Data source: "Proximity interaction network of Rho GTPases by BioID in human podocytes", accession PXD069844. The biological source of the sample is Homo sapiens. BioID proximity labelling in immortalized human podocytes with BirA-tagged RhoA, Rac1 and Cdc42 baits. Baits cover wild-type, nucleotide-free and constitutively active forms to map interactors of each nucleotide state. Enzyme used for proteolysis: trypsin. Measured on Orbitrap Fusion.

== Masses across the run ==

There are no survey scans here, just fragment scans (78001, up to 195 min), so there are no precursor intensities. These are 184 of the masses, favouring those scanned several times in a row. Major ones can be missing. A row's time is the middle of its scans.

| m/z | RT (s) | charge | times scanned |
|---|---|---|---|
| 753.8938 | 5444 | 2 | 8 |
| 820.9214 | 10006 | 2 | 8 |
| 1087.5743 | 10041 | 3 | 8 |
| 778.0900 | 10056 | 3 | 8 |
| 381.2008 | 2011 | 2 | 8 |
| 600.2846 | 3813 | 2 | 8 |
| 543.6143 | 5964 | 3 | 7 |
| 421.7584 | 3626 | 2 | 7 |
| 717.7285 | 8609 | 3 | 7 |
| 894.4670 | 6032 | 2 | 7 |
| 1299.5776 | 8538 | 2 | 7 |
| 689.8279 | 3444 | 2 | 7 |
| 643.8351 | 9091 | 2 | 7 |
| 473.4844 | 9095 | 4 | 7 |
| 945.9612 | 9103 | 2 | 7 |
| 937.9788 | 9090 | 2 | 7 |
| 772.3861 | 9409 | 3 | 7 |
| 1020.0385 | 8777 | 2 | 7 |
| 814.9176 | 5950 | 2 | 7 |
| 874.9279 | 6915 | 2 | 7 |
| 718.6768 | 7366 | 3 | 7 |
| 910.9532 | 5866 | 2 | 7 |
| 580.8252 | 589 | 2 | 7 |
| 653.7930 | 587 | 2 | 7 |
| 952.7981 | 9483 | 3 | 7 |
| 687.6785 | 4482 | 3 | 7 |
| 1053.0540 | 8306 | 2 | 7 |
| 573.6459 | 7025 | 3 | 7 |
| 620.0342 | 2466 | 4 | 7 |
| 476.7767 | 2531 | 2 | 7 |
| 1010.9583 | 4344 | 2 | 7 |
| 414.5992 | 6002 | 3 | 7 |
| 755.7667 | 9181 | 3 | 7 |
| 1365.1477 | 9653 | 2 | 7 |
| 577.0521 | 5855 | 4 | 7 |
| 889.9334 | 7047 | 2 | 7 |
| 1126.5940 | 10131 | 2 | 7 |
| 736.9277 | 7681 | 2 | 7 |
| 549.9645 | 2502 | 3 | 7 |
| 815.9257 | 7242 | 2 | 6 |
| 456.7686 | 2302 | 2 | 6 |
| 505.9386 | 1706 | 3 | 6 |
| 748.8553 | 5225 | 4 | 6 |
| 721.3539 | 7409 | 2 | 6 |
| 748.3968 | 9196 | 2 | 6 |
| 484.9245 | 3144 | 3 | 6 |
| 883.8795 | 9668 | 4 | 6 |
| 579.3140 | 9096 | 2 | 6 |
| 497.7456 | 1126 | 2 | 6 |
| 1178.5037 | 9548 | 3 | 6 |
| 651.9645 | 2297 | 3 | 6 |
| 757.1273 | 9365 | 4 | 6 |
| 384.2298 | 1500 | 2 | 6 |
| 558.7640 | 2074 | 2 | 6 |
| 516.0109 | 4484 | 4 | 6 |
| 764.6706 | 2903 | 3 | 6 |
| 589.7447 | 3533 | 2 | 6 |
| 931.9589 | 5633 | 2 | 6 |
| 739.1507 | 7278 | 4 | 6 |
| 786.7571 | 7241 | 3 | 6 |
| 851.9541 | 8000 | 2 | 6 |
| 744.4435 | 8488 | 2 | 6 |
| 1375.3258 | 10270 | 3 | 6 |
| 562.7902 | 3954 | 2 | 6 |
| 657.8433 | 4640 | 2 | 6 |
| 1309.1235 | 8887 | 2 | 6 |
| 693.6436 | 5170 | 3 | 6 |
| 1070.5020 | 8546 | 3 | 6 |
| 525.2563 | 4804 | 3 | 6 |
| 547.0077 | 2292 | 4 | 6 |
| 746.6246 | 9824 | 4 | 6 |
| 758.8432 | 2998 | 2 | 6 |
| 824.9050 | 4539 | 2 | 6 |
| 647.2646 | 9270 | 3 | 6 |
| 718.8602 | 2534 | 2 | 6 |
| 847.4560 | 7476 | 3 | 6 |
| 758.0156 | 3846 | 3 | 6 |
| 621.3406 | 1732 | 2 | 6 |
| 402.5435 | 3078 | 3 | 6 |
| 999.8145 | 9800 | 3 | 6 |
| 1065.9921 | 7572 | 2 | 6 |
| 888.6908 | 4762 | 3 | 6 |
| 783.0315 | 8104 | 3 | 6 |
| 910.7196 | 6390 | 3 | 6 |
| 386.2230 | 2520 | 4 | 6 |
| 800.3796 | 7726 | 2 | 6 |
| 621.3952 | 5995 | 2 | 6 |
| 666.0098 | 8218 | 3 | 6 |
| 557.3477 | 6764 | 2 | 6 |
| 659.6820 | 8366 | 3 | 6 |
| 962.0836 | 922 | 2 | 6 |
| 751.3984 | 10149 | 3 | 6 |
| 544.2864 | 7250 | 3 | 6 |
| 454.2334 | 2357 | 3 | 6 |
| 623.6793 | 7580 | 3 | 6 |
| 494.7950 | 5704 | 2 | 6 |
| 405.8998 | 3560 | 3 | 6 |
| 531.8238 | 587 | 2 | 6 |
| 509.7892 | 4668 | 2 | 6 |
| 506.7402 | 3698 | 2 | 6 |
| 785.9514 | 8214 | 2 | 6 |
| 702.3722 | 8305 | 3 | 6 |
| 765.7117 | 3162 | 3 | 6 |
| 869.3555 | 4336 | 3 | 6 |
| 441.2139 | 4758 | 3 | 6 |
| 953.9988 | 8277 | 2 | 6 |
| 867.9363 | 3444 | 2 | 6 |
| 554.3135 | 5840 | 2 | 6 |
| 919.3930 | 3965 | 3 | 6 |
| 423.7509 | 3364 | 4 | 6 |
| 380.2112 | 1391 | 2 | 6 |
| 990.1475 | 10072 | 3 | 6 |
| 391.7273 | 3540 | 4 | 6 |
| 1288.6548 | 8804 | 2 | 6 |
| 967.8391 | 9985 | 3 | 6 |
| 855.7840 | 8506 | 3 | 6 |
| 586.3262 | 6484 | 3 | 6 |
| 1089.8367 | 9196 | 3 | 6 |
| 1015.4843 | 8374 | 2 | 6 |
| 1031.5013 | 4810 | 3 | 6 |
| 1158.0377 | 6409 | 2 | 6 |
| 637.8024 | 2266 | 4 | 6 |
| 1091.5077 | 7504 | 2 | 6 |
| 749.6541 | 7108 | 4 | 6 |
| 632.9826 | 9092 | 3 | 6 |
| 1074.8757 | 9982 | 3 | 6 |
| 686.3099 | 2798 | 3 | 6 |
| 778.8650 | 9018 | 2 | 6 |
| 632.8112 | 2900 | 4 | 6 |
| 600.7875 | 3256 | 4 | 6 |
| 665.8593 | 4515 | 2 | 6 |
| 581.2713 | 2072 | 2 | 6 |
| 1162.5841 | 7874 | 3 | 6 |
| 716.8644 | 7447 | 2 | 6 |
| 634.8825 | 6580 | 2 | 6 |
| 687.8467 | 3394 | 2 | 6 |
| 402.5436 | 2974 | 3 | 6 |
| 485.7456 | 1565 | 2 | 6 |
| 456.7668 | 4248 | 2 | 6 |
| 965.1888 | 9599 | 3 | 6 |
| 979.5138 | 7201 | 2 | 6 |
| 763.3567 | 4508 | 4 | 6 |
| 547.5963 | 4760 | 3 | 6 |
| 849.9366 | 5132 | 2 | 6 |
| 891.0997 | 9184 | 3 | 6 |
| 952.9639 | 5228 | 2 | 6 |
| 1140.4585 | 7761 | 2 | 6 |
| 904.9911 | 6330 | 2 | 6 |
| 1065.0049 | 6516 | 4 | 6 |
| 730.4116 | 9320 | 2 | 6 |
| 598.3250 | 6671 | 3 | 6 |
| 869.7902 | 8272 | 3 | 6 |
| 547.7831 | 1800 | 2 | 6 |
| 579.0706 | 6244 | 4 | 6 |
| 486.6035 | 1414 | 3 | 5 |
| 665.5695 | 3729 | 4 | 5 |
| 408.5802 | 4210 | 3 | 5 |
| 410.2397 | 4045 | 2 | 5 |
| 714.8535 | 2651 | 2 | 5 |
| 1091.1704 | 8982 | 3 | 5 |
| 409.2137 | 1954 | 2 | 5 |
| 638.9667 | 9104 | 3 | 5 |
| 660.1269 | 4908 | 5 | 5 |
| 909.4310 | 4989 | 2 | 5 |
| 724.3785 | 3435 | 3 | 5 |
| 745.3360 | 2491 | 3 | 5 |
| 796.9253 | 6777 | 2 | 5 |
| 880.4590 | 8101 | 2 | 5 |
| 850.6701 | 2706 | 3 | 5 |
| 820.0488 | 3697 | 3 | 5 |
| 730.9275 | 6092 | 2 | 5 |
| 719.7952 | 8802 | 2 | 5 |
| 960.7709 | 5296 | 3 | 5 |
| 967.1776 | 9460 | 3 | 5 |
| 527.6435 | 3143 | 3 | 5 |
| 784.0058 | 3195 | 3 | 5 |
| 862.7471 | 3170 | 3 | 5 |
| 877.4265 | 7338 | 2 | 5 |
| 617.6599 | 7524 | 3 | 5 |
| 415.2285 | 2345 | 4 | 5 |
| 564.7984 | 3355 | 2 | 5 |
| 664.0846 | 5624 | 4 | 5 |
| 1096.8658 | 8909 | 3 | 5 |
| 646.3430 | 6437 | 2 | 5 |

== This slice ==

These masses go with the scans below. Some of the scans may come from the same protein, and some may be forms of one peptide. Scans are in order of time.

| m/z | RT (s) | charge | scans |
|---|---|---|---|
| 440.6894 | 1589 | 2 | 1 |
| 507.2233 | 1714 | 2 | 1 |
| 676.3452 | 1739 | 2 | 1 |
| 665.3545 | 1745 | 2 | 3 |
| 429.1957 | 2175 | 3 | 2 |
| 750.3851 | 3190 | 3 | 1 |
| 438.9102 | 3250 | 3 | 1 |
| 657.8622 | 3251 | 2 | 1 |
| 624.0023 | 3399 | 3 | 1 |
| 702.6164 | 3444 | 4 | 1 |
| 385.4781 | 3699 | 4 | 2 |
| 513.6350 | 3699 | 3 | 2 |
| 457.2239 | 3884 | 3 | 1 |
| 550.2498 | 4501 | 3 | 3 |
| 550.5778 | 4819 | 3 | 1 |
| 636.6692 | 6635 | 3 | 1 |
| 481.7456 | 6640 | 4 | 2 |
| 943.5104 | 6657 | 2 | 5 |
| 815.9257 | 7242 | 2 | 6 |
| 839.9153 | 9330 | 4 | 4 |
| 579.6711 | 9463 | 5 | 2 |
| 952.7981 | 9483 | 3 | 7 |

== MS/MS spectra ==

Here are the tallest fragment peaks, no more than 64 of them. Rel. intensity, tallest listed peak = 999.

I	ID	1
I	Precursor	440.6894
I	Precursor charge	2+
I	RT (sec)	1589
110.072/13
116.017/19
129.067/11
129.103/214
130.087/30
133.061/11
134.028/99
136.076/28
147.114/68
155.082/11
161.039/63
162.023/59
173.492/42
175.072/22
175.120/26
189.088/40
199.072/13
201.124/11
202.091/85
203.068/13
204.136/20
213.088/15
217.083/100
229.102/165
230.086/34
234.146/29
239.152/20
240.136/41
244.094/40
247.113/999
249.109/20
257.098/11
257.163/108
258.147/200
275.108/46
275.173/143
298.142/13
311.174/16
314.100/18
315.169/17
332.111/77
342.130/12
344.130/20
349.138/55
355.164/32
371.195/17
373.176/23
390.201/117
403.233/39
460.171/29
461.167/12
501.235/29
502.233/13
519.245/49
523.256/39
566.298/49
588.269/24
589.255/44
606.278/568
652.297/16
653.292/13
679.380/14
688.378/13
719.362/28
Peak labels: y1 +K = 147.114, y2 +Q = 275.173, y3 +D = 390.201, y4 +E = 519.245, y5 +S = 606.278, y6 +I = 719.362, b2 +C(+58.01)I = 275.108, y1-H2O = 129.103, y1-NH3 = 130.087, y2-H2O = 257.163, y2-NH3 = 258.147, y3-NH3 = 373.176, y4-H2O = 501.235, y5-H2O = 588.269, y5-NH3 = 589.255, b2-H2O = 257.098, b3-H2O = 344.130, a1 = 134.028, a2 = 247.113, internal-SE-CO = 189.088, internal-SE-H2O = 199.072, internal-IS = 201.124, internal-SE = 217.083, internal-DQ = 244.094, internal-SED-H2O = 314.100, internal-SED = 332.111, internal-SEDQ = 460.171
Ranked matches: {"C(+58.01)ISEDQK": "firm, 99%"}
Protein: Cell growth-regulating nucleolar protein (LYAR, Q9NX58)

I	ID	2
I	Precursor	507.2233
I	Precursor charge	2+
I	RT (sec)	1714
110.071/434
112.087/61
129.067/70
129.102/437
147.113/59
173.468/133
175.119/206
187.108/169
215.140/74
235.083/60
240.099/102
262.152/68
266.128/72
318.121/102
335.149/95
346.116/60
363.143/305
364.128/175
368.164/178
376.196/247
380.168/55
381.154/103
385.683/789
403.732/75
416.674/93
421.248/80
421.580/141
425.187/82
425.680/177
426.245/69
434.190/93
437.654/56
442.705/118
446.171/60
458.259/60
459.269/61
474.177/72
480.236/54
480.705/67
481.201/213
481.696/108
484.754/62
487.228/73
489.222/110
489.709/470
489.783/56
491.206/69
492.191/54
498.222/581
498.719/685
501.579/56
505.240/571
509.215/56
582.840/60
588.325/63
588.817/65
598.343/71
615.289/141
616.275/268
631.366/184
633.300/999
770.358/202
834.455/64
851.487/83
Peak labels: y1 +R = 175.119, y2 +S = 262.152, y3 +N = 376.196, y4 +E = 505.240, y5 +Q = 633.300, y6 +H = 770.358, y6(2+) = 385.683, y7(2+) +N = 442.705, b3 +ENH = 381.154, b4 +Q = 509.215, y4-H2O = 487.228, y5-H2O = 615.289, y5-NH3 = 616.275, y7-NH3(2+) = 434.190, b3-H2O = 363.143, b3-NH3 = 364.128, b4-H2O = 491.206, b4-NH3 = 492.191, p-H2O(2+) = 498.222, internal-HQ = 266.128, internal-NHQ = 380.168, imm H = 110.071, imm R-NH3 = 112.087, p-H2O(2+) M+1 = 498.719
Ranked matches: {"ENHQENSR": "firm, 99%"}
Protein: Cell growth-regulating nucleolar protein (LYAR, Q9NX58)

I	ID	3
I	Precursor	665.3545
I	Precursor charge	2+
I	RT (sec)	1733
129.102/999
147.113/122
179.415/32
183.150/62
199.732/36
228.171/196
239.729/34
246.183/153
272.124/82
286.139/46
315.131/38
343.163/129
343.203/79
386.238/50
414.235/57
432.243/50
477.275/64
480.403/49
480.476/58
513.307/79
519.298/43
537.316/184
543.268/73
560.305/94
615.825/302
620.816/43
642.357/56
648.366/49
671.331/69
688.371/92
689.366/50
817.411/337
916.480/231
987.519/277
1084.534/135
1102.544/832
Peak labels: y1 +K = 147.113, y2 +V = 246.183, y4 +GE = 432.243, y5 +Q = 560.305, y6 +Q = 688.371, y7 +E = 817.411, y8 +V = 916.480, y9 +A = 987.519, y10 +D = 1102.544, y11(2+) +K = 615.825, b2 +VK = 228.171, b3 +D = 343.203, b4 +A = 414.235, b5 +V = 513.307, b6 +E = 642.357, b10 = 1084.534, y1-H2O = 129.102, y6-NH3 = 671.331, y10-NH3(2+) = 543.268, internal-QGE = 315.131
Ranked matches: {"VKDAVEQQGEVK": "firm, 99%"}
Protein: Cell growth-regulating nucleolar protein (LYAR, Q9NX58)

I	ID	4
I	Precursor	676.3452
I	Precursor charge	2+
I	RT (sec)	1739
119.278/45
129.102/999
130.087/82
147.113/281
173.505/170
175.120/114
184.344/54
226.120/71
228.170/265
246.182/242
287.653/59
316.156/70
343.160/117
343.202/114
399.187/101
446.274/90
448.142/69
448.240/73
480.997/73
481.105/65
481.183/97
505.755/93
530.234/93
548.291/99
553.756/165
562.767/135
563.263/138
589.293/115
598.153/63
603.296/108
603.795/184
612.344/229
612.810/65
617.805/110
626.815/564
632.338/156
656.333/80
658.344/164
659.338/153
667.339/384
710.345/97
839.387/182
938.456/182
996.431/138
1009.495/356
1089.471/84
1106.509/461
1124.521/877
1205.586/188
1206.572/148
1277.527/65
Relative to scan 3, the neutral mass is about 21.98 Da heavier. The peaks in common include scan 3's b2, b3, y1 and y2. Moved by the same mass: scan 3's b10 to 1106.509, y6 to 710.345, y7 to 839.387, y8 to 938.456, y9 to 1009.495.
Peak labels: y1 +K = 147.113, y2 +V = 246.182, y6 = 710.345, y7 +E = 839.387, y8 +V = 938.456, y9 +A = 1009.495, y10 +D = 1124.521, y10(2+) = 562.767, y11(2+) +K = 626.815, b2 +VK = 228.170, b3 +D = 343.202, b10 = 1106.509, b10(2+) = 553.756, b11 +V = 1205.586, b11(2+) = 603.296, y1-H2O = 129.102, y1-NH3 = 130.087, y11-H2O(2+) = 617.805, b10-NH3 = 1089.471, p-H2O(2+) = 667.339
Ranked matches: {"VKDAVEQQGEVK plus a sodium ion in place of a proton (+21.982 Da), site not determined": "good, 90%"}
Protein: Cell growth-regulating nucleolar protein (LYAR, Q9NX58)

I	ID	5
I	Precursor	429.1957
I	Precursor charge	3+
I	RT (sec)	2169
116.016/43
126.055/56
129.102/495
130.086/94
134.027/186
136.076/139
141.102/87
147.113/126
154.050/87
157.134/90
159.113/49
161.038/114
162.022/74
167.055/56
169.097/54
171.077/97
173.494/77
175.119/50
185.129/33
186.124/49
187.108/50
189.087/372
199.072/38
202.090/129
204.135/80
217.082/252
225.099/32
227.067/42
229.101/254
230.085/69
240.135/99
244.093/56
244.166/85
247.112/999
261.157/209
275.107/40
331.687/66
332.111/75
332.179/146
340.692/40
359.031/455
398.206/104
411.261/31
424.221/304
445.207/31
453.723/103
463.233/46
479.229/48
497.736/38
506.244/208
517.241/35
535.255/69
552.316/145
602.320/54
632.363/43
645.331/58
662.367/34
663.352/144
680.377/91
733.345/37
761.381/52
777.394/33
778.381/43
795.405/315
Compared with scan 1, the neutral mass is about 405.20 Da heavier. The peaks in common include that scan's b2 and y1. Shifted by that mass: scan 1's y2 to 680.377 (y6 here), y3 to 795.405 (y7 here).
Peak labels: y1 +K = 147.113, y2 +G = 204.135, y3 +G = 261.157, y4 +Y = 424.221, y5 +K = 552.316, y6 +Q = 680.377, y6(2+) = 340.692, y7 +D = 795.405, y7(2+) = 398.206, y9(2+) +SE = 506.244, b2 +C(+58.01)I = 275.107, y1-H2O = 129.102, y1-NH3 = 130.086, y2-H2O = 186.124, y2-NH3 = 187.108, y6-NH3 = 663.352, y6-NH3(2+) = 332.179, y7-H2O = 777.394, y7-NH3 = 778.381, y8-H2O(2+) = 453.723, y9-NH3(2+) = 497.736, a1 = 134.027, a2 = 247.112, internal-SE-CO = 189.087, internal-SE-H2O = 199.072, internal-SE = 217.082, internal-DQ = 244.093, internal-SED = 332.111, internal-DQKY = 535.255, imm Y = 136.076
Ranked matches: {"C(+58.01)ISEDQKYGGK": "firm, 99%"}
Protein: Cell growth-regulating nucleolar protein (LYAR, Q9NX58)

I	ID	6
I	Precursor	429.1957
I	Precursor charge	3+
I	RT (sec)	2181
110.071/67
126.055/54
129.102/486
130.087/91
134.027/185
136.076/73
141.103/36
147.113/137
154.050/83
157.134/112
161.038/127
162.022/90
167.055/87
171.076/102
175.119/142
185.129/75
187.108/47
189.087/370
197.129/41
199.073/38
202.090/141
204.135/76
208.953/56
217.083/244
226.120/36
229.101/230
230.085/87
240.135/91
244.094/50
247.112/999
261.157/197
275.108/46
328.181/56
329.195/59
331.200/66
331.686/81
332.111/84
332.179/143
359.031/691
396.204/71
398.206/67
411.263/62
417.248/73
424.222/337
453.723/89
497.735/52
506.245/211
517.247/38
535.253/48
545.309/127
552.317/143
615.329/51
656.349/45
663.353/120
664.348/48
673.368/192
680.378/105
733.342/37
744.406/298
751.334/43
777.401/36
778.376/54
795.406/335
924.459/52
The same precursor as scan 5 and at about the same time. Shared peaks include that scan's y2, y3, y4, y5, y6, y7, y7(2+) and y9(2+).
Peak labels: y1 +K = 147.113, y2 +G = 204.135, y3 +G = 261.157, y4 +Y = 424.222, y5 +K = 552.317, y6 +Q = 680.378, y7 +D = 795.406, y7(2+) = 398.206, y9(2+) +SE = 506.245, b2 +C(+58.01)I = 275.108, y1-H2O = 129.102, y1-NH3 = 130.087, y2-NH3 = 187.108, y6-NH3 = 663.353, y6-NH3(2+) = 332.179, y7-H2O = 777.401, y7-NH3 = 778.376, y8-H2O(2+) = 453.723, y9-NH3(2+) = 497.735, a1 = 134.027, a2 = 247.112, internal-SE-CO = 189.087, internal-SE-H2O = 199.073, internal-SE = 217.083, internal-DQ = 244.094, internal-SED = 332.111, internal-DQKY = 535.253, imm Y = 136.076
Ranked matches: {"C(+58.01)ISEDQKYGGK": "firm, 99%"}
Protein: Cell growth-regulating nucleolar protein (LYAR, Q9NX58)

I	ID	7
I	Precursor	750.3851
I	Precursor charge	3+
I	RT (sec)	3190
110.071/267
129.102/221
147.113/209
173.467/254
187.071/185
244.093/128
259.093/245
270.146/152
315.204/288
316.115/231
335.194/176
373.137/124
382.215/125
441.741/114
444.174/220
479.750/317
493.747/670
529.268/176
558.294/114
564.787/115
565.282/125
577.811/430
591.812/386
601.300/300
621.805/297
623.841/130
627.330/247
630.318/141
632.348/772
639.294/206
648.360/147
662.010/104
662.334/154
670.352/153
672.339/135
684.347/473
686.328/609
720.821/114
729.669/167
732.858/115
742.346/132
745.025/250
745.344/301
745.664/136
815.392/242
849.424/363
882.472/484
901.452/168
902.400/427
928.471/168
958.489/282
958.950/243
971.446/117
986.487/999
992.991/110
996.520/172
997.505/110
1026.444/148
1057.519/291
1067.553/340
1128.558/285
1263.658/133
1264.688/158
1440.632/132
Peak labels: y1 +K = 147.113, y3 +ST = 335.194, y6 +AEI = 648.360, y8 +PH = 882.472, y8(2+) = 441.741, y9 +N = 996.520, y10 +A = 1067.553, y12 +PV = 1263.658, y12(2+) = 632.348, b5 = 639.294, b7 +PL = 849.424, b8 +H = 986.487, b8(2+) = 493.747, b10(2+) +PV = 591.812, b11(2+) +A = 627.330, b12(2+) +N = 684.347, b16(2+) = 901.452, y1-H2O = 129.102, y12-NH3(2+) = 623.841, b18-NH3(2+) = 992.991, a8 = 958.489, imm H = 110.071
Ranked matches: {"EQD(-18.01)QRPLHPVANPHAEISTK": "tentative, 55%"}
Protein: Cell growth-regulating nucleolar protein (LYAR, Q9NX58), if the peptide is right

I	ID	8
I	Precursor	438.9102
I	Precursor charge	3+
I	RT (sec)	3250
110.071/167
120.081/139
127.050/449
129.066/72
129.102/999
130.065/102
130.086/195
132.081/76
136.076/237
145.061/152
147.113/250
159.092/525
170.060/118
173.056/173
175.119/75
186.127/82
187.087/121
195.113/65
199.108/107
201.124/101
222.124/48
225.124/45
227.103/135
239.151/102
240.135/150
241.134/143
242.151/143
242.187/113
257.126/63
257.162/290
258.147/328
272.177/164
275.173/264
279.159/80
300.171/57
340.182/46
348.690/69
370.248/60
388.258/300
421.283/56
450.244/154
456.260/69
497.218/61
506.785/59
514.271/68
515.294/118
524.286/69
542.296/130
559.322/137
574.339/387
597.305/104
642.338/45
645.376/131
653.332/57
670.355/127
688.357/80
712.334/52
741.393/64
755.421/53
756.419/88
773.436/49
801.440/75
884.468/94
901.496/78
Peak labels: y1 +K = 147.113, y2 +Q = 275.173, y3 +I = 388.258, y4 +W = 574.339, y5 +A = 645.376, y6 +Q = 773.436, y7 +Q = 901.496, y8(2+) +K = 515.294, b2 +GD = 173.056, b5 +IKQ = 542.296, b6 +Q = 670.355, b7 +A = 741.393, y1-H2O = 129.102, y1-NH3 = 130.086, y2-H2O = 257.162, y3-H2O = 370.248, y4-NH3(2+) = 279.159, y7-NH3 = 884.468, y8-NH3(2+) = 506.785, b4-NH3(2+) = 199.108, b5-H2O = 524.286, b6-NH3 = 653.332, a2 = 145.061, a3 = 258.147, internal-IQ = 242.151, internal-IK = 242.187, internal-QQ = 257.126, internal-WI-CO = 272.177, internal-WI = 300.171, internal-KQQA = 456.260, imm W = 159.092
Ranked matches: {"GDIKQQAWIQK": "firm, 99%"}
Protein: Cell growth-regulating nucleolar protein (LYAR, Q9NX58)

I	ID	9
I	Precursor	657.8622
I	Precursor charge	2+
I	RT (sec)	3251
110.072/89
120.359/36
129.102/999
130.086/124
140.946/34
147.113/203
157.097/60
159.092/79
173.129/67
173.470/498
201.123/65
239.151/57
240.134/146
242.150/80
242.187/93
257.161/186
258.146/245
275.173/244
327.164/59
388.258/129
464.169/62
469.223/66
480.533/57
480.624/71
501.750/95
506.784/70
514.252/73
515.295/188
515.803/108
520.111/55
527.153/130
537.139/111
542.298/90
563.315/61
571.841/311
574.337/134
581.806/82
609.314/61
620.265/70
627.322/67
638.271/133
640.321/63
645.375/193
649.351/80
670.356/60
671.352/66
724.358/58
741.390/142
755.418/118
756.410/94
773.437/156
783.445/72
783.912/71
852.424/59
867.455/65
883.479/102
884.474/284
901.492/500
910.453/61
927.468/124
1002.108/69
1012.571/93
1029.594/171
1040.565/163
The same neutral mass as scan 8, at another charge and at about the same time. The peaks in common include that scan's y1, y2, y3, y4, y5, y6, y7 and y8(2+).
Peak labels: y1 +K = 147.113, y2 +Q = 275.173, y3 +I = 388.258, y4 +W = 574.337, y5 +A = 645.375, y6 +Q = 773.437, y7 +Q = 901.492, y8 +K = 1029.594, y8(2+) = 515.295, y9(2+) +I = 571.841, b5 = 542.298, b6 +Q = 670.356, b7 +A = 741.390, b8 +W = 927.468, b9 +I = 1040.565, y1-H2O = 129.102, y1-NH3 = 130.086, y2-H2O = 257.161, y6-NH3 = 756.410, y7-NH3 = 884.474, y8-NH3 = 1012.571, y8-NH3(2+) = 506.784, b6-NH3(2+) = 327.164, b7-NH3 = 724.358, b8-NH3 = 910.453, a3 = 258.146, p-NH3(2+) = 649.351, internal-IQ = 242.150, internal-IK = 242.187, imm W = 159.092
Ranked matches: {"GDIKQQAWIQK": "firm, 99%"}
Protein: Cell growth-regulating nucleolar protein (LYAR, Q9NX58)

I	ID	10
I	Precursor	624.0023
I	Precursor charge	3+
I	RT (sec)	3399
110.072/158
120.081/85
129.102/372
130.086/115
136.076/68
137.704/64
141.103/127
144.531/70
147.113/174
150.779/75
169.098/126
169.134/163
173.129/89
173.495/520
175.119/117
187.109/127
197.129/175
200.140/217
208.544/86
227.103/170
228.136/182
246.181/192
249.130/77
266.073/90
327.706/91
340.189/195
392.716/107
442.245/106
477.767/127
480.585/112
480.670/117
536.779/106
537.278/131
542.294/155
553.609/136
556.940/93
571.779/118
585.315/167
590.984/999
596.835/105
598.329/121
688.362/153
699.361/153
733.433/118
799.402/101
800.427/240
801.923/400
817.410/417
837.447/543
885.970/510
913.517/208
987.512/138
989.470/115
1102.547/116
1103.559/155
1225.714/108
Peak labels: y1 +K = 147.113, y2 +V = 246.181, y6 = 688.362, y7 +E = 817.410, y9 +AV = 987.512, y10 +D = 1102.547, y14(2+) = 801.923, y15(2+) +A = 837.447, y16(2+) +P = 885.970, y16(3+) = 590.984, b2 +VP = 197.129, b8(2+) = 442.245, b9(2+) +A = 477.767, y1-H2O = 129.102, y1-NH3 = 130.086, y5-H2O = 542.294, y7-H2O = 799.402, a2 = 169.134, y10 M+1 = 1103.559
Ranked matches: {"VPASKVK(+58.01)DAVEQQGEVK": "tentative, 40%", "VPASK(+58.01)VKDAVEQQGEVK": "speculative, 35%"}
These differ only in where the modification sits.
Protein: Cell growth-regulating nucleolar protein (LYAR, Q9NX58), if the peptide is right

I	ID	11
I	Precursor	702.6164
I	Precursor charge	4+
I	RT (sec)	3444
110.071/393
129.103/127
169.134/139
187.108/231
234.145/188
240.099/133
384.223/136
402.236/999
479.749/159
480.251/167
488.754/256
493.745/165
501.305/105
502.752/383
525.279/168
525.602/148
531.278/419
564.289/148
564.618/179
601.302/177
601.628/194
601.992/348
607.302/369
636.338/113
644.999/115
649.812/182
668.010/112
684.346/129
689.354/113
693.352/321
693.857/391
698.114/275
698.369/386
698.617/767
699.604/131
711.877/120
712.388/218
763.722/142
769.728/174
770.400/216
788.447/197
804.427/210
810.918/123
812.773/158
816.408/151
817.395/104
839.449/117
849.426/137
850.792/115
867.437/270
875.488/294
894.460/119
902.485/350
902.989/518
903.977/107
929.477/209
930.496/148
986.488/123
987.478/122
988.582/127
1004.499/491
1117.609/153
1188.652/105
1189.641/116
Peak labels: y2 +SK = 234.145, y4 +PA = 402.236, y5 +V = 501.305, y7 +TK(+58.01) = 788.447, y8 +S = 875.488, y9 +I = 988.582, y10 +E = 1117.609, y11 +A = 1188.652, y13(2+) +PH = 711.877, y15(2+) +AN = 804.427, y17(2+) +PV = 902.485, y17(3+) = 601.992, y23(3+) = 850.792, b7 = 867.437, b8 +H = 1004.499, b8(2+) = 502.752, b11(2+) +PVA = 636.338, b12(2+) +N = 693.352, b15(3+) +PHA = 564.289, b16(3+) +E = 607.302, b17(3+) +I = 644.999, b20(3+) +STK(+58.01) = 769.728, y1-H2O = 129.103, y4-H2O = 384.223, b2-H2O = 240.099, b7-H2O = 849.426, b8-H2O = 986.488, b8-NH3 = 987.478, b8-H2O(2+) = 493.745, b12-H2O(2+) = 684.346, p-H2O(4+) = 698.114, p-NH3(4+) = 698.369, imm H = 110.071, b15(3+) M+1 = 564.618, b12(2+) M+1 = 693.857, p-NH3(4+) M+1 = 698.617, y17(2+) M+1 = 902.989
Ranked matches: {"EQDQRPLHPVANPHAEISTK(+58.01)VPASK": "fair, 75%"}
Protein: Cell growth-regulating nucleolar protein (LYAR, Q9NX58), if the peptide is right

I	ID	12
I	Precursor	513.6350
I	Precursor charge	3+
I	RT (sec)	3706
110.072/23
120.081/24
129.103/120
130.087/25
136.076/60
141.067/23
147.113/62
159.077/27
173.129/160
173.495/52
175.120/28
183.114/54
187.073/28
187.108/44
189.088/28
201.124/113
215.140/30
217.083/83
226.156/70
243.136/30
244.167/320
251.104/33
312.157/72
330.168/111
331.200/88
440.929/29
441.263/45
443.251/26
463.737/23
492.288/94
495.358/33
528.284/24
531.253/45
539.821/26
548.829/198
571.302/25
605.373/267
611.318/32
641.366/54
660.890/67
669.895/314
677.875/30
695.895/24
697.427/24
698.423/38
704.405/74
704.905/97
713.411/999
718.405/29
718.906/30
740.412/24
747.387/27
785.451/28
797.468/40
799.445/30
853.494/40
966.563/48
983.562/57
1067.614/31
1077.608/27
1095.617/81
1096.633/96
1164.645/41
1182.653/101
Peak labels: y1 +K = 147.113, y2 +P = 244.167, y3 +S = 331.200, y6 +PNV = 641.366, y7 +R = 797.468, y8 +K(+58.01) = 983.562, y8(2+) = 492.288, y9(2+) +I = 548.829, y10(2+) +L = 605.373, y11(2+) +E = 669.895, y12(2+) +S = 713.411, b2 +IS = 201.124, b3 +E = 330.168, b4 +L = 443.251, y1-H2O = 129.103, y1-NH3 = 130.087, y2-H2O = 226.156, y9-H2O(2+) = 539.821, y11-H2O(2+) = 660.890, y12-H2O(2+) = 704.405, b2-H2O = 183.114, b3-H2O = 312.157, b7-NH3(2+) = 441.263, a2 = 173.129, internal-VS = 187.108, internal-SE-CO = 189.088, internal-EL-CO = 215.140, internal-SE = 217.083, internal-EL = 243.136, y12-H2O(2+) M+1 = 704.905
Ranked matches: {"ISELIK(+58.01)RPNVSPK": "fair, 75%"}
Protein: Cell growth-regulating nucleolar protein (LYAR, Q9NX58), if the peptide is right

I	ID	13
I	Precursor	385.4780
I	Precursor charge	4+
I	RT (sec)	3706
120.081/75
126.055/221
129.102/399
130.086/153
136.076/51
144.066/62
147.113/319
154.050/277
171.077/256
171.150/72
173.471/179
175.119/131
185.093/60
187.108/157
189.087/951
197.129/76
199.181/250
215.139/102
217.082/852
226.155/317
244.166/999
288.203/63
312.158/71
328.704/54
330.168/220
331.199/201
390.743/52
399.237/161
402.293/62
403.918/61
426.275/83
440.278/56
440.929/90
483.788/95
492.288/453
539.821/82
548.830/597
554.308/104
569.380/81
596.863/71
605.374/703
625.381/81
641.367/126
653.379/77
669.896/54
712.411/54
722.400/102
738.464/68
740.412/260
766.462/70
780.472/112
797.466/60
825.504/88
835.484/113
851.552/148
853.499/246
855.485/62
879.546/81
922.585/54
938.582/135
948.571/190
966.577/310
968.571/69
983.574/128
Peak labels: y1 +K = 147.113, y2 +P = 244.166, y3 +S = 331.199, y6 +PNV = 641.367, y7 +R = 797.466, y7(2+) = 399.237, y8 +K(+58.01) = 983.574, y8(2+) = 492.288, y9(2+) +I = 548.830, y10(2+) +L = 605.374, y10(3+) = 403.918, y11(2+) +E = 669.896, b3 +ISE = 330.168, y1-H2O = 129.102, y1-NH3 = 130.086, y2-H2O = 226.155, y9-H2O(2+) = 539.821, y10-NH3(2+) = 596.863, b3-H2O = 312.158, internal-K(+58.01)RPN = 554.308, internal-LIK(+58.01)R = 569.380
Ranked matches: {"ISELIK(+58.01)RPNVSPK": "fair, 75%"}
Protein: Cell growth-regulating nucleolar protein (LYAR, Q9NX58), if the peptide is right

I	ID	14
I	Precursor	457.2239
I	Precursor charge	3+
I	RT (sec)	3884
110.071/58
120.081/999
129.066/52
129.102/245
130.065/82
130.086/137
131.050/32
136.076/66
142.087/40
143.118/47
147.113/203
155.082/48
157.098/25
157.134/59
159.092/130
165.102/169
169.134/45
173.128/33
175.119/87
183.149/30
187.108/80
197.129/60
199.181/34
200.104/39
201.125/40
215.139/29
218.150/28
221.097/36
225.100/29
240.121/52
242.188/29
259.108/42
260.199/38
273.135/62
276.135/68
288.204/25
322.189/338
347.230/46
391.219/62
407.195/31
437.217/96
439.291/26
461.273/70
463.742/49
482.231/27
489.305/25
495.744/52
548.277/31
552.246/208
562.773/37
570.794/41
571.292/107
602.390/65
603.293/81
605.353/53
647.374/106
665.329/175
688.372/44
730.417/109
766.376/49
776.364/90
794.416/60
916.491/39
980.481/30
Peak labels: y1 +K = 147.113, y2 +L = 260.199, y3 +S = 347.230, y4 +N = 461.273, y5 +K(+58.01) = 647.374, y6 +M(+15.99) = 794.416, y7 +W = 980.481, b2 +FQ = 276.135, y1-H2O = 129.102, y1-NH3 = 130.086, y2-H2O = 242.188, y7-CH4SO = 916.491, y7-NH3(2+) = 482.231, y9-NH3(2+) = 603.293, b2-NH3 = 259.108, imm F = 120.081, imm W = 159.092
Ranked matches: {"FQNWM(+15.99)K(+58.01)NSLK": "fair, 75%"}
Protein: Cell growth-regulating nucleolar protein (LYAR, Q9NX58), if the peptide is right

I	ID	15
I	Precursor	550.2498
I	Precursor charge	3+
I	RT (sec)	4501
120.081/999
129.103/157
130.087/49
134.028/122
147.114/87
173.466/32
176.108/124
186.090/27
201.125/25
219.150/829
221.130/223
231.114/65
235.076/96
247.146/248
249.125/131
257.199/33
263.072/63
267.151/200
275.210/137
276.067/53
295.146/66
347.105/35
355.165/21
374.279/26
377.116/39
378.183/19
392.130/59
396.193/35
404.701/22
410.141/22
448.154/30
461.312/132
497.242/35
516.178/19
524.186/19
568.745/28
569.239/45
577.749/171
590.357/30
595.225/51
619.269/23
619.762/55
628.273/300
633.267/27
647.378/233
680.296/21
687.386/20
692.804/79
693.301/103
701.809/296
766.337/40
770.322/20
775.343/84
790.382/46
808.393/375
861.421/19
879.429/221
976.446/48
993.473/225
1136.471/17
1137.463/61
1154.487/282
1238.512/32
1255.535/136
Peak labels: y1 +K = 147.114, y2 +K = 275.210, y3 +V = 374.279, y4 +S = 461.312, y5 +E = 590.357, y6 +G = 647.378, y7 +C(+58.01) = 808.393, y7(2+) = 404.701, y8 +A = 879.429, y9 +N = 993.473, y9(2+) = 497.242, y10 +C(+58.01) = 1154.487, y10(2+) = 577.749, y11 +T = 1255.535, y11(2+) = 628.273, y12(2+) +F = 701.809, y13(2+) +F = 775.343, b2 +VF = 247.146, b6 = 770.322, y1-H2O = 129.103, y1-NH3 = 130.087, y2-H2O = 257.199, y7-H2O = 790.382, y8-H2O = 861.421, y9-NH3 = 976.446, y10-H2O = 1136.471, y10-NH3 = 1137.463, y10-H2O(2+) = 568.745, y10-NH3(2+) = 569.239, y11-NH3 = 1238.512, y11-H2O(2+) = 619.269, y11-NH3(2+) = 619.762, y12-H2O(2+) = 692.804, y12-NH3(2+) = 693.301, y13-H2O(2+) = 766.337, a2 = 219.150, internal-NA = 186.090, internal-FT-CO = 221.130, internal-FT-H2O = 231.114, internal-TC(+58.01)-CO = 235.076, internal-FT = 249.125, internal-TC(+58.01) = 263.072, internal-FF-CO = 267.151, internal-C(+58.01)N = 276.067, internal-FF = 295.146, internal-C(+58.01)NA = 347.105, internal-TC(+58.01)N = 377.116, internal-FFT-H2O = 378.183, internal-FTC(+58.01)-H2O = 392.130, internal-FFT = 396.193, internal-FTC(+58.01) = 410.141, internal-TC(+58.01)NA = 448.154, internal-FTC(+58.01)N = 524.186, imm F = 120.081
Ranked matches: {"VFFTC(+58.01)NAC(+58.01)GESVKK": "firm, 99%"}
Protein: Cell growth-regulating nucleolar protein (LYAR, Q9NX58)

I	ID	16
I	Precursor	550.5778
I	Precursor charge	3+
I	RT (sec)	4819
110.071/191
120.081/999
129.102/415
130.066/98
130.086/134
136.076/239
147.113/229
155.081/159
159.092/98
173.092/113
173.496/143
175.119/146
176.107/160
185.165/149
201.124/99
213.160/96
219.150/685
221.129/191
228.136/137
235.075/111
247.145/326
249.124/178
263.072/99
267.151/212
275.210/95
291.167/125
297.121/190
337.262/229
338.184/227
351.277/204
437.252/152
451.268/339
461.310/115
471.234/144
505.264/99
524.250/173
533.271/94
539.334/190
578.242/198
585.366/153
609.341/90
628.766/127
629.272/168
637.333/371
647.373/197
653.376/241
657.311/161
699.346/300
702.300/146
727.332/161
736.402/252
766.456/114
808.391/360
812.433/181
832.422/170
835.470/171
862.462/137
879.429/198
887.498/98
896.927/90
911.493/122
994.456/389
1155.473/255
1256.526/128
Compared with scan 15, the neutral mass is about 0.98 Da heavier. The peaks in common include scan 15's b2, y1, y2, y4, y6, y7 and y8. Shifted by that mass, divided by the ion's charge: scan 15's y9 to 994.456, y10 to 1155.473, y10(2+) to 578.242, y11 to 1256.526, y11(2+) to 628.766.
Peak labels: y1 +K = 147.113, y2 +K = 275.210, y4 +SV = 461.310, y6 +GE = 647.373, y7 +C(+58.01) = 808.391, y8 +A = 879.429, y9 +N(+0.98) = 994.456, y10 +C(+58.01) = 1155.473, y10(2+) = 578.242, y11 +T = 1256.526, y11(2+) = 628.766, y12(2+) +F = 702.300, b2 +VF = 247.145, y1-H2O = 129.102, y1-NH3 = 130.086, a2 = 219.150, imm F = 120.081, y11(2+) M+1 = 629.272
Ranked matches: {"VFFTC(+58.01)N(+0.98)AC(+58.01)GESVKK": "firm, 99%"}
Protein: Cell growth-regulating nucleolar protein (LYAR, Q9NX58)

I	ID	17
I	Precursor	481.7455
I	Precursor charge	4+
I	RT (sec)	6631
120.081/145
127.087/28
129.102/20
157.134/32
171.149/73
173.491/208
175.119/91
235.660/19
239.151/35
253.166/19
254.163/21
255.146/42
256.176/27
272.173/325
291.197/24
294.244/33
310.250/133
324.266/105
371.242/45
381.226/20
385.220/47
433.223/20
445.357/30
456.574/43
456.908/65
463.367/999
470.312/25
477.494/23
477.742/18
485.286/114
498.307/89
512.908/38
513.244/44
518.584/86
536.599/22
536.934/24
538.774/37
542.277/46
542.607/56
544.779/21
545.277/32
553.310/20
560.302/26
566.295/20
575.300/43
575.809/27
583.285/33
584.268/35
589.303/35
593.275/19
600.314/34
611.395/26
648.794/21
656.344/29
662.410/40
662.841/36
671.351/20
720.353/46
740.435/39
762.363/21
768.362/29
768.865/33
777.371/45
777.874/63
Peak labels: y1 +R = 175.119, y2 +P = 272.173, y3 +V = 371.242, y4 +N = 485.286, y5 +D = 600.314, b2 +VR = 256.176, b3 +E = 385.220, b4 +L = 498.307, b5 +L = 611.395, b10(2+) = 589.303, b11(2+) +F = 662.841, b12(2+) +D = 720.353, b13(2+) +N = 777.371, y2-H2O = 254.163, y2-NH3 = 255.146, y5-NH3 = 583.285, y11-NH3(2+) = 648.794, b2-NH3 = 239.151, b2-NH3(2+) = 120.081, b9-H2O(2+) = 544.779, b9-NH3(2+) = 545.277, b13-H2O(2+) = 768.362, b13-NH3(2+) = 768.865, a4 = 470.312, p-NH3(4+) = 477.494, p-NH3(4+) M+1 = 477.742, b13(2+) M+1 = 777.874
Ranked matches: {"VRELLEQISAFDNVPR, carrying a calcium ion in place of two protons (+37.947 Da) at an undetermined site": "good, 90%"}
Protein: Cell growth-regulating nucleolar protein (LYAR, Q9NX58)

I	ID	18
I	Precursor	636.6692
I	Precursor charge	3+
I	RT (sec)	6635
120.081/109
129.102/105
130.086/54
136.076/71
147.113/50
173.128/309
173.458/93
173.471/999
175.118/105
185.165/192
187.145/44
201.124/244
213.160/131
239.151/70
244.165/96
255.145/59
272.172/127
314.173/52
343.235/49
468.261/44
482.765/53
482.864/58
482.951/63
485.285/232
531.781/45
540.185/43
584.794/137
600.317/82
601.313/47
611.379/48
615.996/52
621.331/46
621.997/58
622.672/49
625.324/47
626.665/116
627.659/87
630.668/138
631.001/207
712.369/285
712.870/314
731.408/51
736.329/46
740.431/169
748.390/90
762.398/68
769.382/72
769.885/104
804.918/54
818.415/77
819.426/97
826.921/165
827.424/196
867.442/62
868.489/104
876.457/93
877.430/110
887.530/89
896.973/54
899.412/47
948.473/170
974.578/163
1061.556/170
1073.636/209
Against scan 17, this peptide measures about 15.97 Da lighter. The peaks in common include that scan's y1, y2 and y4. Shifted by that mass, divided by the ion's charge: that scan's b12(2+) to 712.369, b13(2+) to 769.382.
Peak labels: y1 +R = 175.118, y2 +P = 272.172, y4 +NV = 485.285, y10(2+) = 584.794, y13(2+) +LLE = 762.398, y14(2+) +E = 826.921, b5 = 611.379, b6 +E = 740.431, b7 +Q = 868.489, b12(2+) = 712.369, b13(2+) +N = 769.382, b15(2+) +VP = 867.442, y2-NH3 = 255.145, y4-NH3 = 468.261, y14-NH3(2+) = 818.415, b2-NH3 = 239.151, b2-NH3(2+) = 120.081, p-H2O(3+) = 630.668, p-NH3(3+) = 631.001, b12(2+) M+1 = 712.870, b13(2+) M+1 = 769.885, y14(2+) M+1 = 827.424
Ranked matches: {"VRELLEQISAFDNVPR, carrying a sodium ion in place of a proton (+21.982 Da) at an undetermined site": "good, 90%"}
Protein: Cell growth-regulating nucleolar protein (LYAR, Q9NX58)

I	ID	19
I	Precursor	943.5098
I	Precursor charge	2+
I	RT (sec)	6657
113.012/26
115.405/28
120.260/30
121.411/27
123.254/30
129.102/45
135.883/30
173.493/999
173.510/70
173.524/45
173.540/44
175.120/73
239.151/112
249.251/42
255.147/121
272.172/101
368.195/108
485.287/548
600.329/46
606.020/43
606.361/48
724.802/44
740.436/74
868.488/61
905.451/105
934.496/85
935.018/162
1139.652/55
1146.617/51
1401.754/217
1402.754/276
Against scan 18, this peptide measures about 21.98 Da lighter. Recurring here: that scan's b6, b7, y1, y2 and y4.
Peak labels: y1 +R = 175.120, y2 +P = 272.172, y4 +NV = 485.287, y8 = 905.451, y10 +QI = 1146.617, b6 = 740.436, b7 +Q = 868.488, b10 +ISA = 1139.652, b12 +FD = 1401.754, y2-NH3 = 255.147, b2-NH3 = 239.151, b3-NH3 = 368.195, p-H2O(2+) = 934.496, p-NH3(2+) = 935.018, b12 M+1 = 1402.754
Ranked matches: {"VRELLEQISAFDNVPR": "good, 90%"}
Protein: Cell growth-regulating nucleolar protein (LYAR, Q9NX58)

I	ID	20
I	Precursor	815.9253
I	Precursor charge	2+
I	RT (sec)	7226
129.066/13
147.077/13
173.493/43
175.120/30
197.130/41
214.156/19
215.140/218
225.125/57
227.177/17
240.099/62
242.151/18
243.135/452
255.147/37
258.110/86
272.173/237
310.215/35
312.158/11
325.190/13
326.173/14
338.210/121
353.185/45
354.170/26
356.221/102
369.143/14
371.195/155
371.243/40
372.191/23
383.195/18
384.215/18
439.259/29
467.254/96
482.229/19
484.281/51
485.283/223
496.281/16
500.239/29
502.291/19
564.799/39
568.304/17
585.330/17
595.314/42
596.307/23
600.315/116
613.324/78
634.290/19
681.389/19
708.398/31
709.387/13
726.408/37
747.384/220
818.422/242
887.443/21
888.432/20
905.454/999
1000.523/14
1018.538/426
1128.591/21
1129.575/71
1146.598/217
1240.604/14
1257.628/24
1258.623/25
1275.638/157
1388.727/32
Against scan 19, this peptide measures about 255.17 Da lighter. The peaks in common include scan 19's y1, y2, y4, y8 and y10. Moved by the same mass: that scan's b7 to 613.324 (b5 here).
Peak labels: y1 +R = 175.120, y2 +P = 272.173, y3 +V = 371.243, y4 +N = 485.283, y5 +D = 600.315, y6 +F = 747.384, y7 +A = 818.422, y8 +S = 905.454, y9 +I = 1018.538, y10 +Q = 1146.598, y11 +E = 1275.638, y12 +L = 1388.727, b2 +EL = 243.135, b3 +L = 356.221, b5 +EQ = 613.324, b6 +I = 726.408, y2-NH3 = 255.147, y8-H2O = 887.443, y8-NH3 = 888.432, y9-H2O = 1000.523, y10-H2O = 1128.591, y10-NH3 = 1129.575, y10-H2O(2+) = 564.799, y11-H2O = 1257.628, y11-NH3 = 1258.623, b2-H2O = 225.125, b3-H2O = 338.210, b4-H2O = 467.254, b5-H2O = 595.314, b6-H2O = 708.398, b6-NH3 = 709.387, a2 = 215.140, a5 = 585.330, internal-VP = 197.130, internal-QI-CO = 214.156, internal-LL = 227.177, internal-EQ-H2O = 240.099, internal-QI = 242.151, internal-EQ = 258.110, internal-LEQ-H2O = 353.185, internal-LEQ = 371.195, internal-LLEQ = 484.281
Ranked matches: {"ELLEQISAFDNVPR": "firm, 99%"}
Protein: Cell growth-regulating nucleolar protein (LYAR, Q9NX58)

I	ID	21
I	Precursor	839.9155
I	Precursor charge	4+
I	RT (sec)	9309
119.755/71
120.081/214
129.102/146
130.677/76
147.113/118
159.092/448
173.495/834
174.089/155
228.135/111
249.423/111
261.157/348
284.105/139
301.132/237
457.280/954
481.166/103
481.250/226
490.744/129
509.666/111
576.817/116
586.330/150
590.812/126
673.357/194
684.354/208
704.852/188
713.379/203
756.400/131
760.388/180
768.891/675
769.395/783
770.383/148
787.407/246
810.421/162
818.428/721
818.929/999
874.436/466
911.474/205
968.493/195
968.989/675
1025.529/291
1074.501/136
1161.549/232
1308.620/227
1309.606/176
Peak labels: y1 +K = 147.113, y2 +N = 261.157, y4 +PV = 457.280, y5 +E = 586.330, y6 +S = 673.357, y7 +N = 787.407, y8 +S = 874.436, y10 +EA = 1074.501, y11 +S = 1161.549, y12 +F = 1308.620, b8(2+) = 490.744, b10(2+) +SI = 590.812, b12(2+) +LD = 704.852, b13(2+) +Q = 768.891, b14(2+) +V = 818.428, b15(2+) +W = 911.474, b16(2+) +N = 968.493, y1-H2O = 129.102, y7-H2O = 769.395, y7-NH3 = 770.383, b13-NH3(2+) = 760.388, a2 = 174.089, internal-QV = 228.135, internal-WN = 301.132, imm F = 120.081, imm W = 159.092, b14(2+) M+1 = 818.929
Ranked matches: {"NSLK(+58.01)VHNESILDQVWNIFSEASNSEPVNK": "fair, 65%"}
Protein: Cell growth-regulating nucleolar protein (LYAR, Q9NX58), if the peptide is right

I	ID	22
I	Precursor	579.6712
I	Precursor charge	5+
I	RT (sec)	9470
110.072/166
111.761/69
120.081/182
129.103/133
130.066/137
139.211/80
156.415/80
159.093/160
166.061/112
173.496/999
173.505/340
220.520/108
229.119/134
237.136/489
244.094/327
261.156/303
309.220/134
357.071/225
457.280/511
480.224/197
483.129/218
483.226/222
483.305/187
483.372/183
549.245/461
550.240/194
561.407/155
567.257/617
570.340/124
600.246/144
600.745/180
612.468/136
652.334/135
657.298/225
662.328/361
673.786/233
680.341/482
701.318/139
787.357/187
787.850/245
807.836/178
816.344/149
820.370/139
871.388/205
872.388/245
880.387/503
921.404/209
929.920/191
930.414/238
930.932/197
Peak labels: y2 +NK = 261.156, y4 +PV = 457.280, y11(2+) = 600.246, y12(2+) +F = 673.786, y14(2+) +NI = 787.357, y15(2+) +W = 880.387, y16(2+) +V = 929.920, b2 +VH = 237.136, b4 +NE = 480.224, b5 +S = 567.257, b6 +I = 680.341, y1-H2O = 129.103, y15-H2O(2+) = 871.388, y16-NH3(2+) = 921.404, b5-H2O = 549.245, b5-NH3 = 550.240, b6-H2O = 662.328, b11-H2O(2+) = 652.334, internal-LD = 229.119, internal-NE = 244.094, imm H = 110.072, imm F = 120.081, imm W = 159.093, y11(2+) M+1 = 600.745, y16(2+) M+1 = 930.414
Ranked matches: {"VHNESILDQVWNIFSEASNSEPVNK with a calcium ion in place of two protons (+37.947 Da) (unlocalised)": "tentative, 40%"}
Protein: Cell growth-regulating nucleolar protein (LYAR, Q9NX58), if the peptide is right

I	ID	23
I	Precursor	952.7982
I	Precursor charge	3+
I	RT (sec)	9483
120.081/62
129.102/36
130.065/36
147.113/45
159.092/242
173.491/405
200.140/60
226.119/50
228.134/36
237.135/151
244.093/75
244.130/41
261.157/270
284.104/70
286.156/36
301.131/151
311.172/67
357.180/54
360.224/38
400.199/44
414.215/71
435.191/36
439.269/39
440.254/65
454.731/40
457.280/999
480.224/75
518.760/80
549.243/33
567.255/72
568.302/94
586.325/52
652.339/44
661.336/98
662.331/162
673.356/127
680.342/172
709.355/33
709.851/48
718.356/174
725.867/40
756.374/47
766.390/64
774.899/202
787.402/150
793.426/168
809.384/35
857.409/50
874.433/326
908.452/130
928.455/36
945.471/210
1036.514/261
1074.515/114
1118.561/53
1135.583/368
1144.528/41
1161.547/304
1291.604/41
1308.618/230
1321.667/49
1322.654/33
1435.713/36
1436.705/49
Peak labels: y1 +K = 147.113, y2 +N = 261.157, y3 +V = 360.224, y4 +P = 457.280, y5 +E = 586.325, y6 +S = 673.356, y7 +N = 787.402, y8 +S = 874.433, y9 +A = 945.471, y10 +E = 1074.515, y11 +S = 1161.547, y12 +F = 1308.618, b2 +VH = 237.135, b4 +NE = 480.224, b5 +S = 567.255, b6 +I = 680.342, b7 +L = 793.426, b8 +D = 908.452, b8(2+) = 454.731, b9 +Q = 1036.514, b9(2+) = 518.760, b10 +V = 1135.583, b11 +W = 1321.667, b11(2+) = 661.336, b12 +N = 1435.713, b12(2+) = 718.356, b13(2+) +I = 774.899, y1-H2O = 129.102, y2-NH3 = 244.130, y4-H2O = 439.269, y4-NH3 = 440.254, y8-NH3 = 857.409, y11-NH3 = 1144.528, b5-H2O = 549.243, b6-H2O = 662.331, b10-NH3 = 1118.561, b12-H2O(2+) = 709.355, b13-NH3(2+) = 766.390, internal-QV-CO = 200.140, internal-QV = 228.134, internal-NE = 244.093, internal-VW = 286.156, internal-WN = 301.131, internal-PVN = 311.172, internal-LDQ = 357.180, internal-VWN = 400.199, internal-QVW = 414.215, internal-FSEA = 435.191, imm F = 120.081, imm W = 159.092, b12-H2O(2+) M+1 = 709.851, b12 M+1 = 1436.705
Ranked matches: {"VHNESILDQVWNIFSEASNSEPVNK": "firm, 99%"}
Protein: Cell growth-regulating nucleolar protein (LYAR, Q9NX58)

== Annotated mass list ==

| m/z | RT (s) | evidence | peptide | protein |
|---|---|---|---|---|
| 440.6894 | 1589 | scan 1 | C(+58.01)ISEDQK | LYAR |
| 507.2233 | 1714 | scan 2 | ENHQENSR | LYAR |
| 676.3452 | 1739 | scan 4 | VKDAVEQQGEVK plus a sodium ion in place of a proton (+21.982 Da), site not determined | LYAR |
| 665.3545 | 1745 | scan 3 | VKDAVEQQGEVK | LYAR |
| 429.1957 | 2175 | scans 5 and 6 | C(+58.01)ISEDQKYGGK | LYAR |
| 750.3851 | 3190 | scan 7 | EQD(-18.01)QRPLHPVANPHAEISTK (uncertain) | LYAR, if the peptide is right |
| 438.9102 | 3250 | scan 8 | GDIKQQAWIQK | LYAR |
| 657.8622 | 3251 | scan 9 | GDIKQQAWIQK | LYAR |
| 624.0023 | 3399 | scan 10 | VPASKVK(+58.01)DAVEQQGEVK (only a guess) | LYAR, if the peptide is right |
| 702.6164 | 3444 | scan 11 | EQDQRPLHPVANPHAEISTK(+58.01)VPASK (uncertain) | LYAR, if the peptide is right |
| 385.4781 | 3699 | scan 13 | ISELIK(+58.01)RPNVSPK (uncertain) | LYAR, if the peptide is right |
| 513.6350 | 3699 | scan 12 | ISELIK(+58.01)RPNVSPK (uncertain) | LYAR, if the peptide is right |
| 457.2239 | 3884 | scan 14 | FQNWM(+15.99)K(+58.01)NSLK (uncertain) | LYAR, if the peptide is right |
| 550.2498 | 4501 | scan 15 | VFFTC(+58.01)NAC(+58.01)GESVKK | LYAR |
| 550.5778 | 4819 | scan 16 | VFFTC(+58.01)N(+0.98)AC(+58.01)GESVKK | LYAR |
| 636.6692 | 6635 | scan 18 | VRELLEQISAFDNVPR with a sodium ion in place of a proton (+21.982 Da) (unlocalised) | LYAR |
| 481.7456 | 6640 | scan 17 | VRELLEQISAFDNVPR with a calcium ion in place of two protons (+37.947 Da); the site is not settled | LYAR |
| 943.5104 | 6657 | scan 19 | VRELLEQISAFDNVPR | LYAR |
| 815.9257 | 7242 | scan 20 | ELLEQISAFDNVPR | LYAR |
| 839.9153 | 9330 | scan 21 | NSLK(+58.01)VHNESILDQVWNIFSEASNSEPVNK (uncertain) | LYAR, if the peptide is right |
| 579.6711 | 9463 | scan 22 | VHNESILDQVWNIFSEASNSEPVNK plus a calcium ion in place of two protons (+37.947 Da), site not determined (only a guess) | LYAR, if the peptide is right |
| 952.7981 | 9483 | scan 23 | VHNESILDQVWNIFSEASNSEPVNK | LYAR |

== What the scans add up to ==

- Scans 1, 2, 3, 4, 5, 6, 8, 9, 15, 16, 17, 18, 19, 20 and 23: 9 peptides of Cell growth-regulating nucleolar protein (LYAR, Q9NX58). These scans cover residues 2-15, 51-61, 70-80, 94-109, 124-148, 174-185 and 209-216 of its 379 residues. Scans 7, 10, 11, 12, 13, 14, 21 and 22 may belong here too.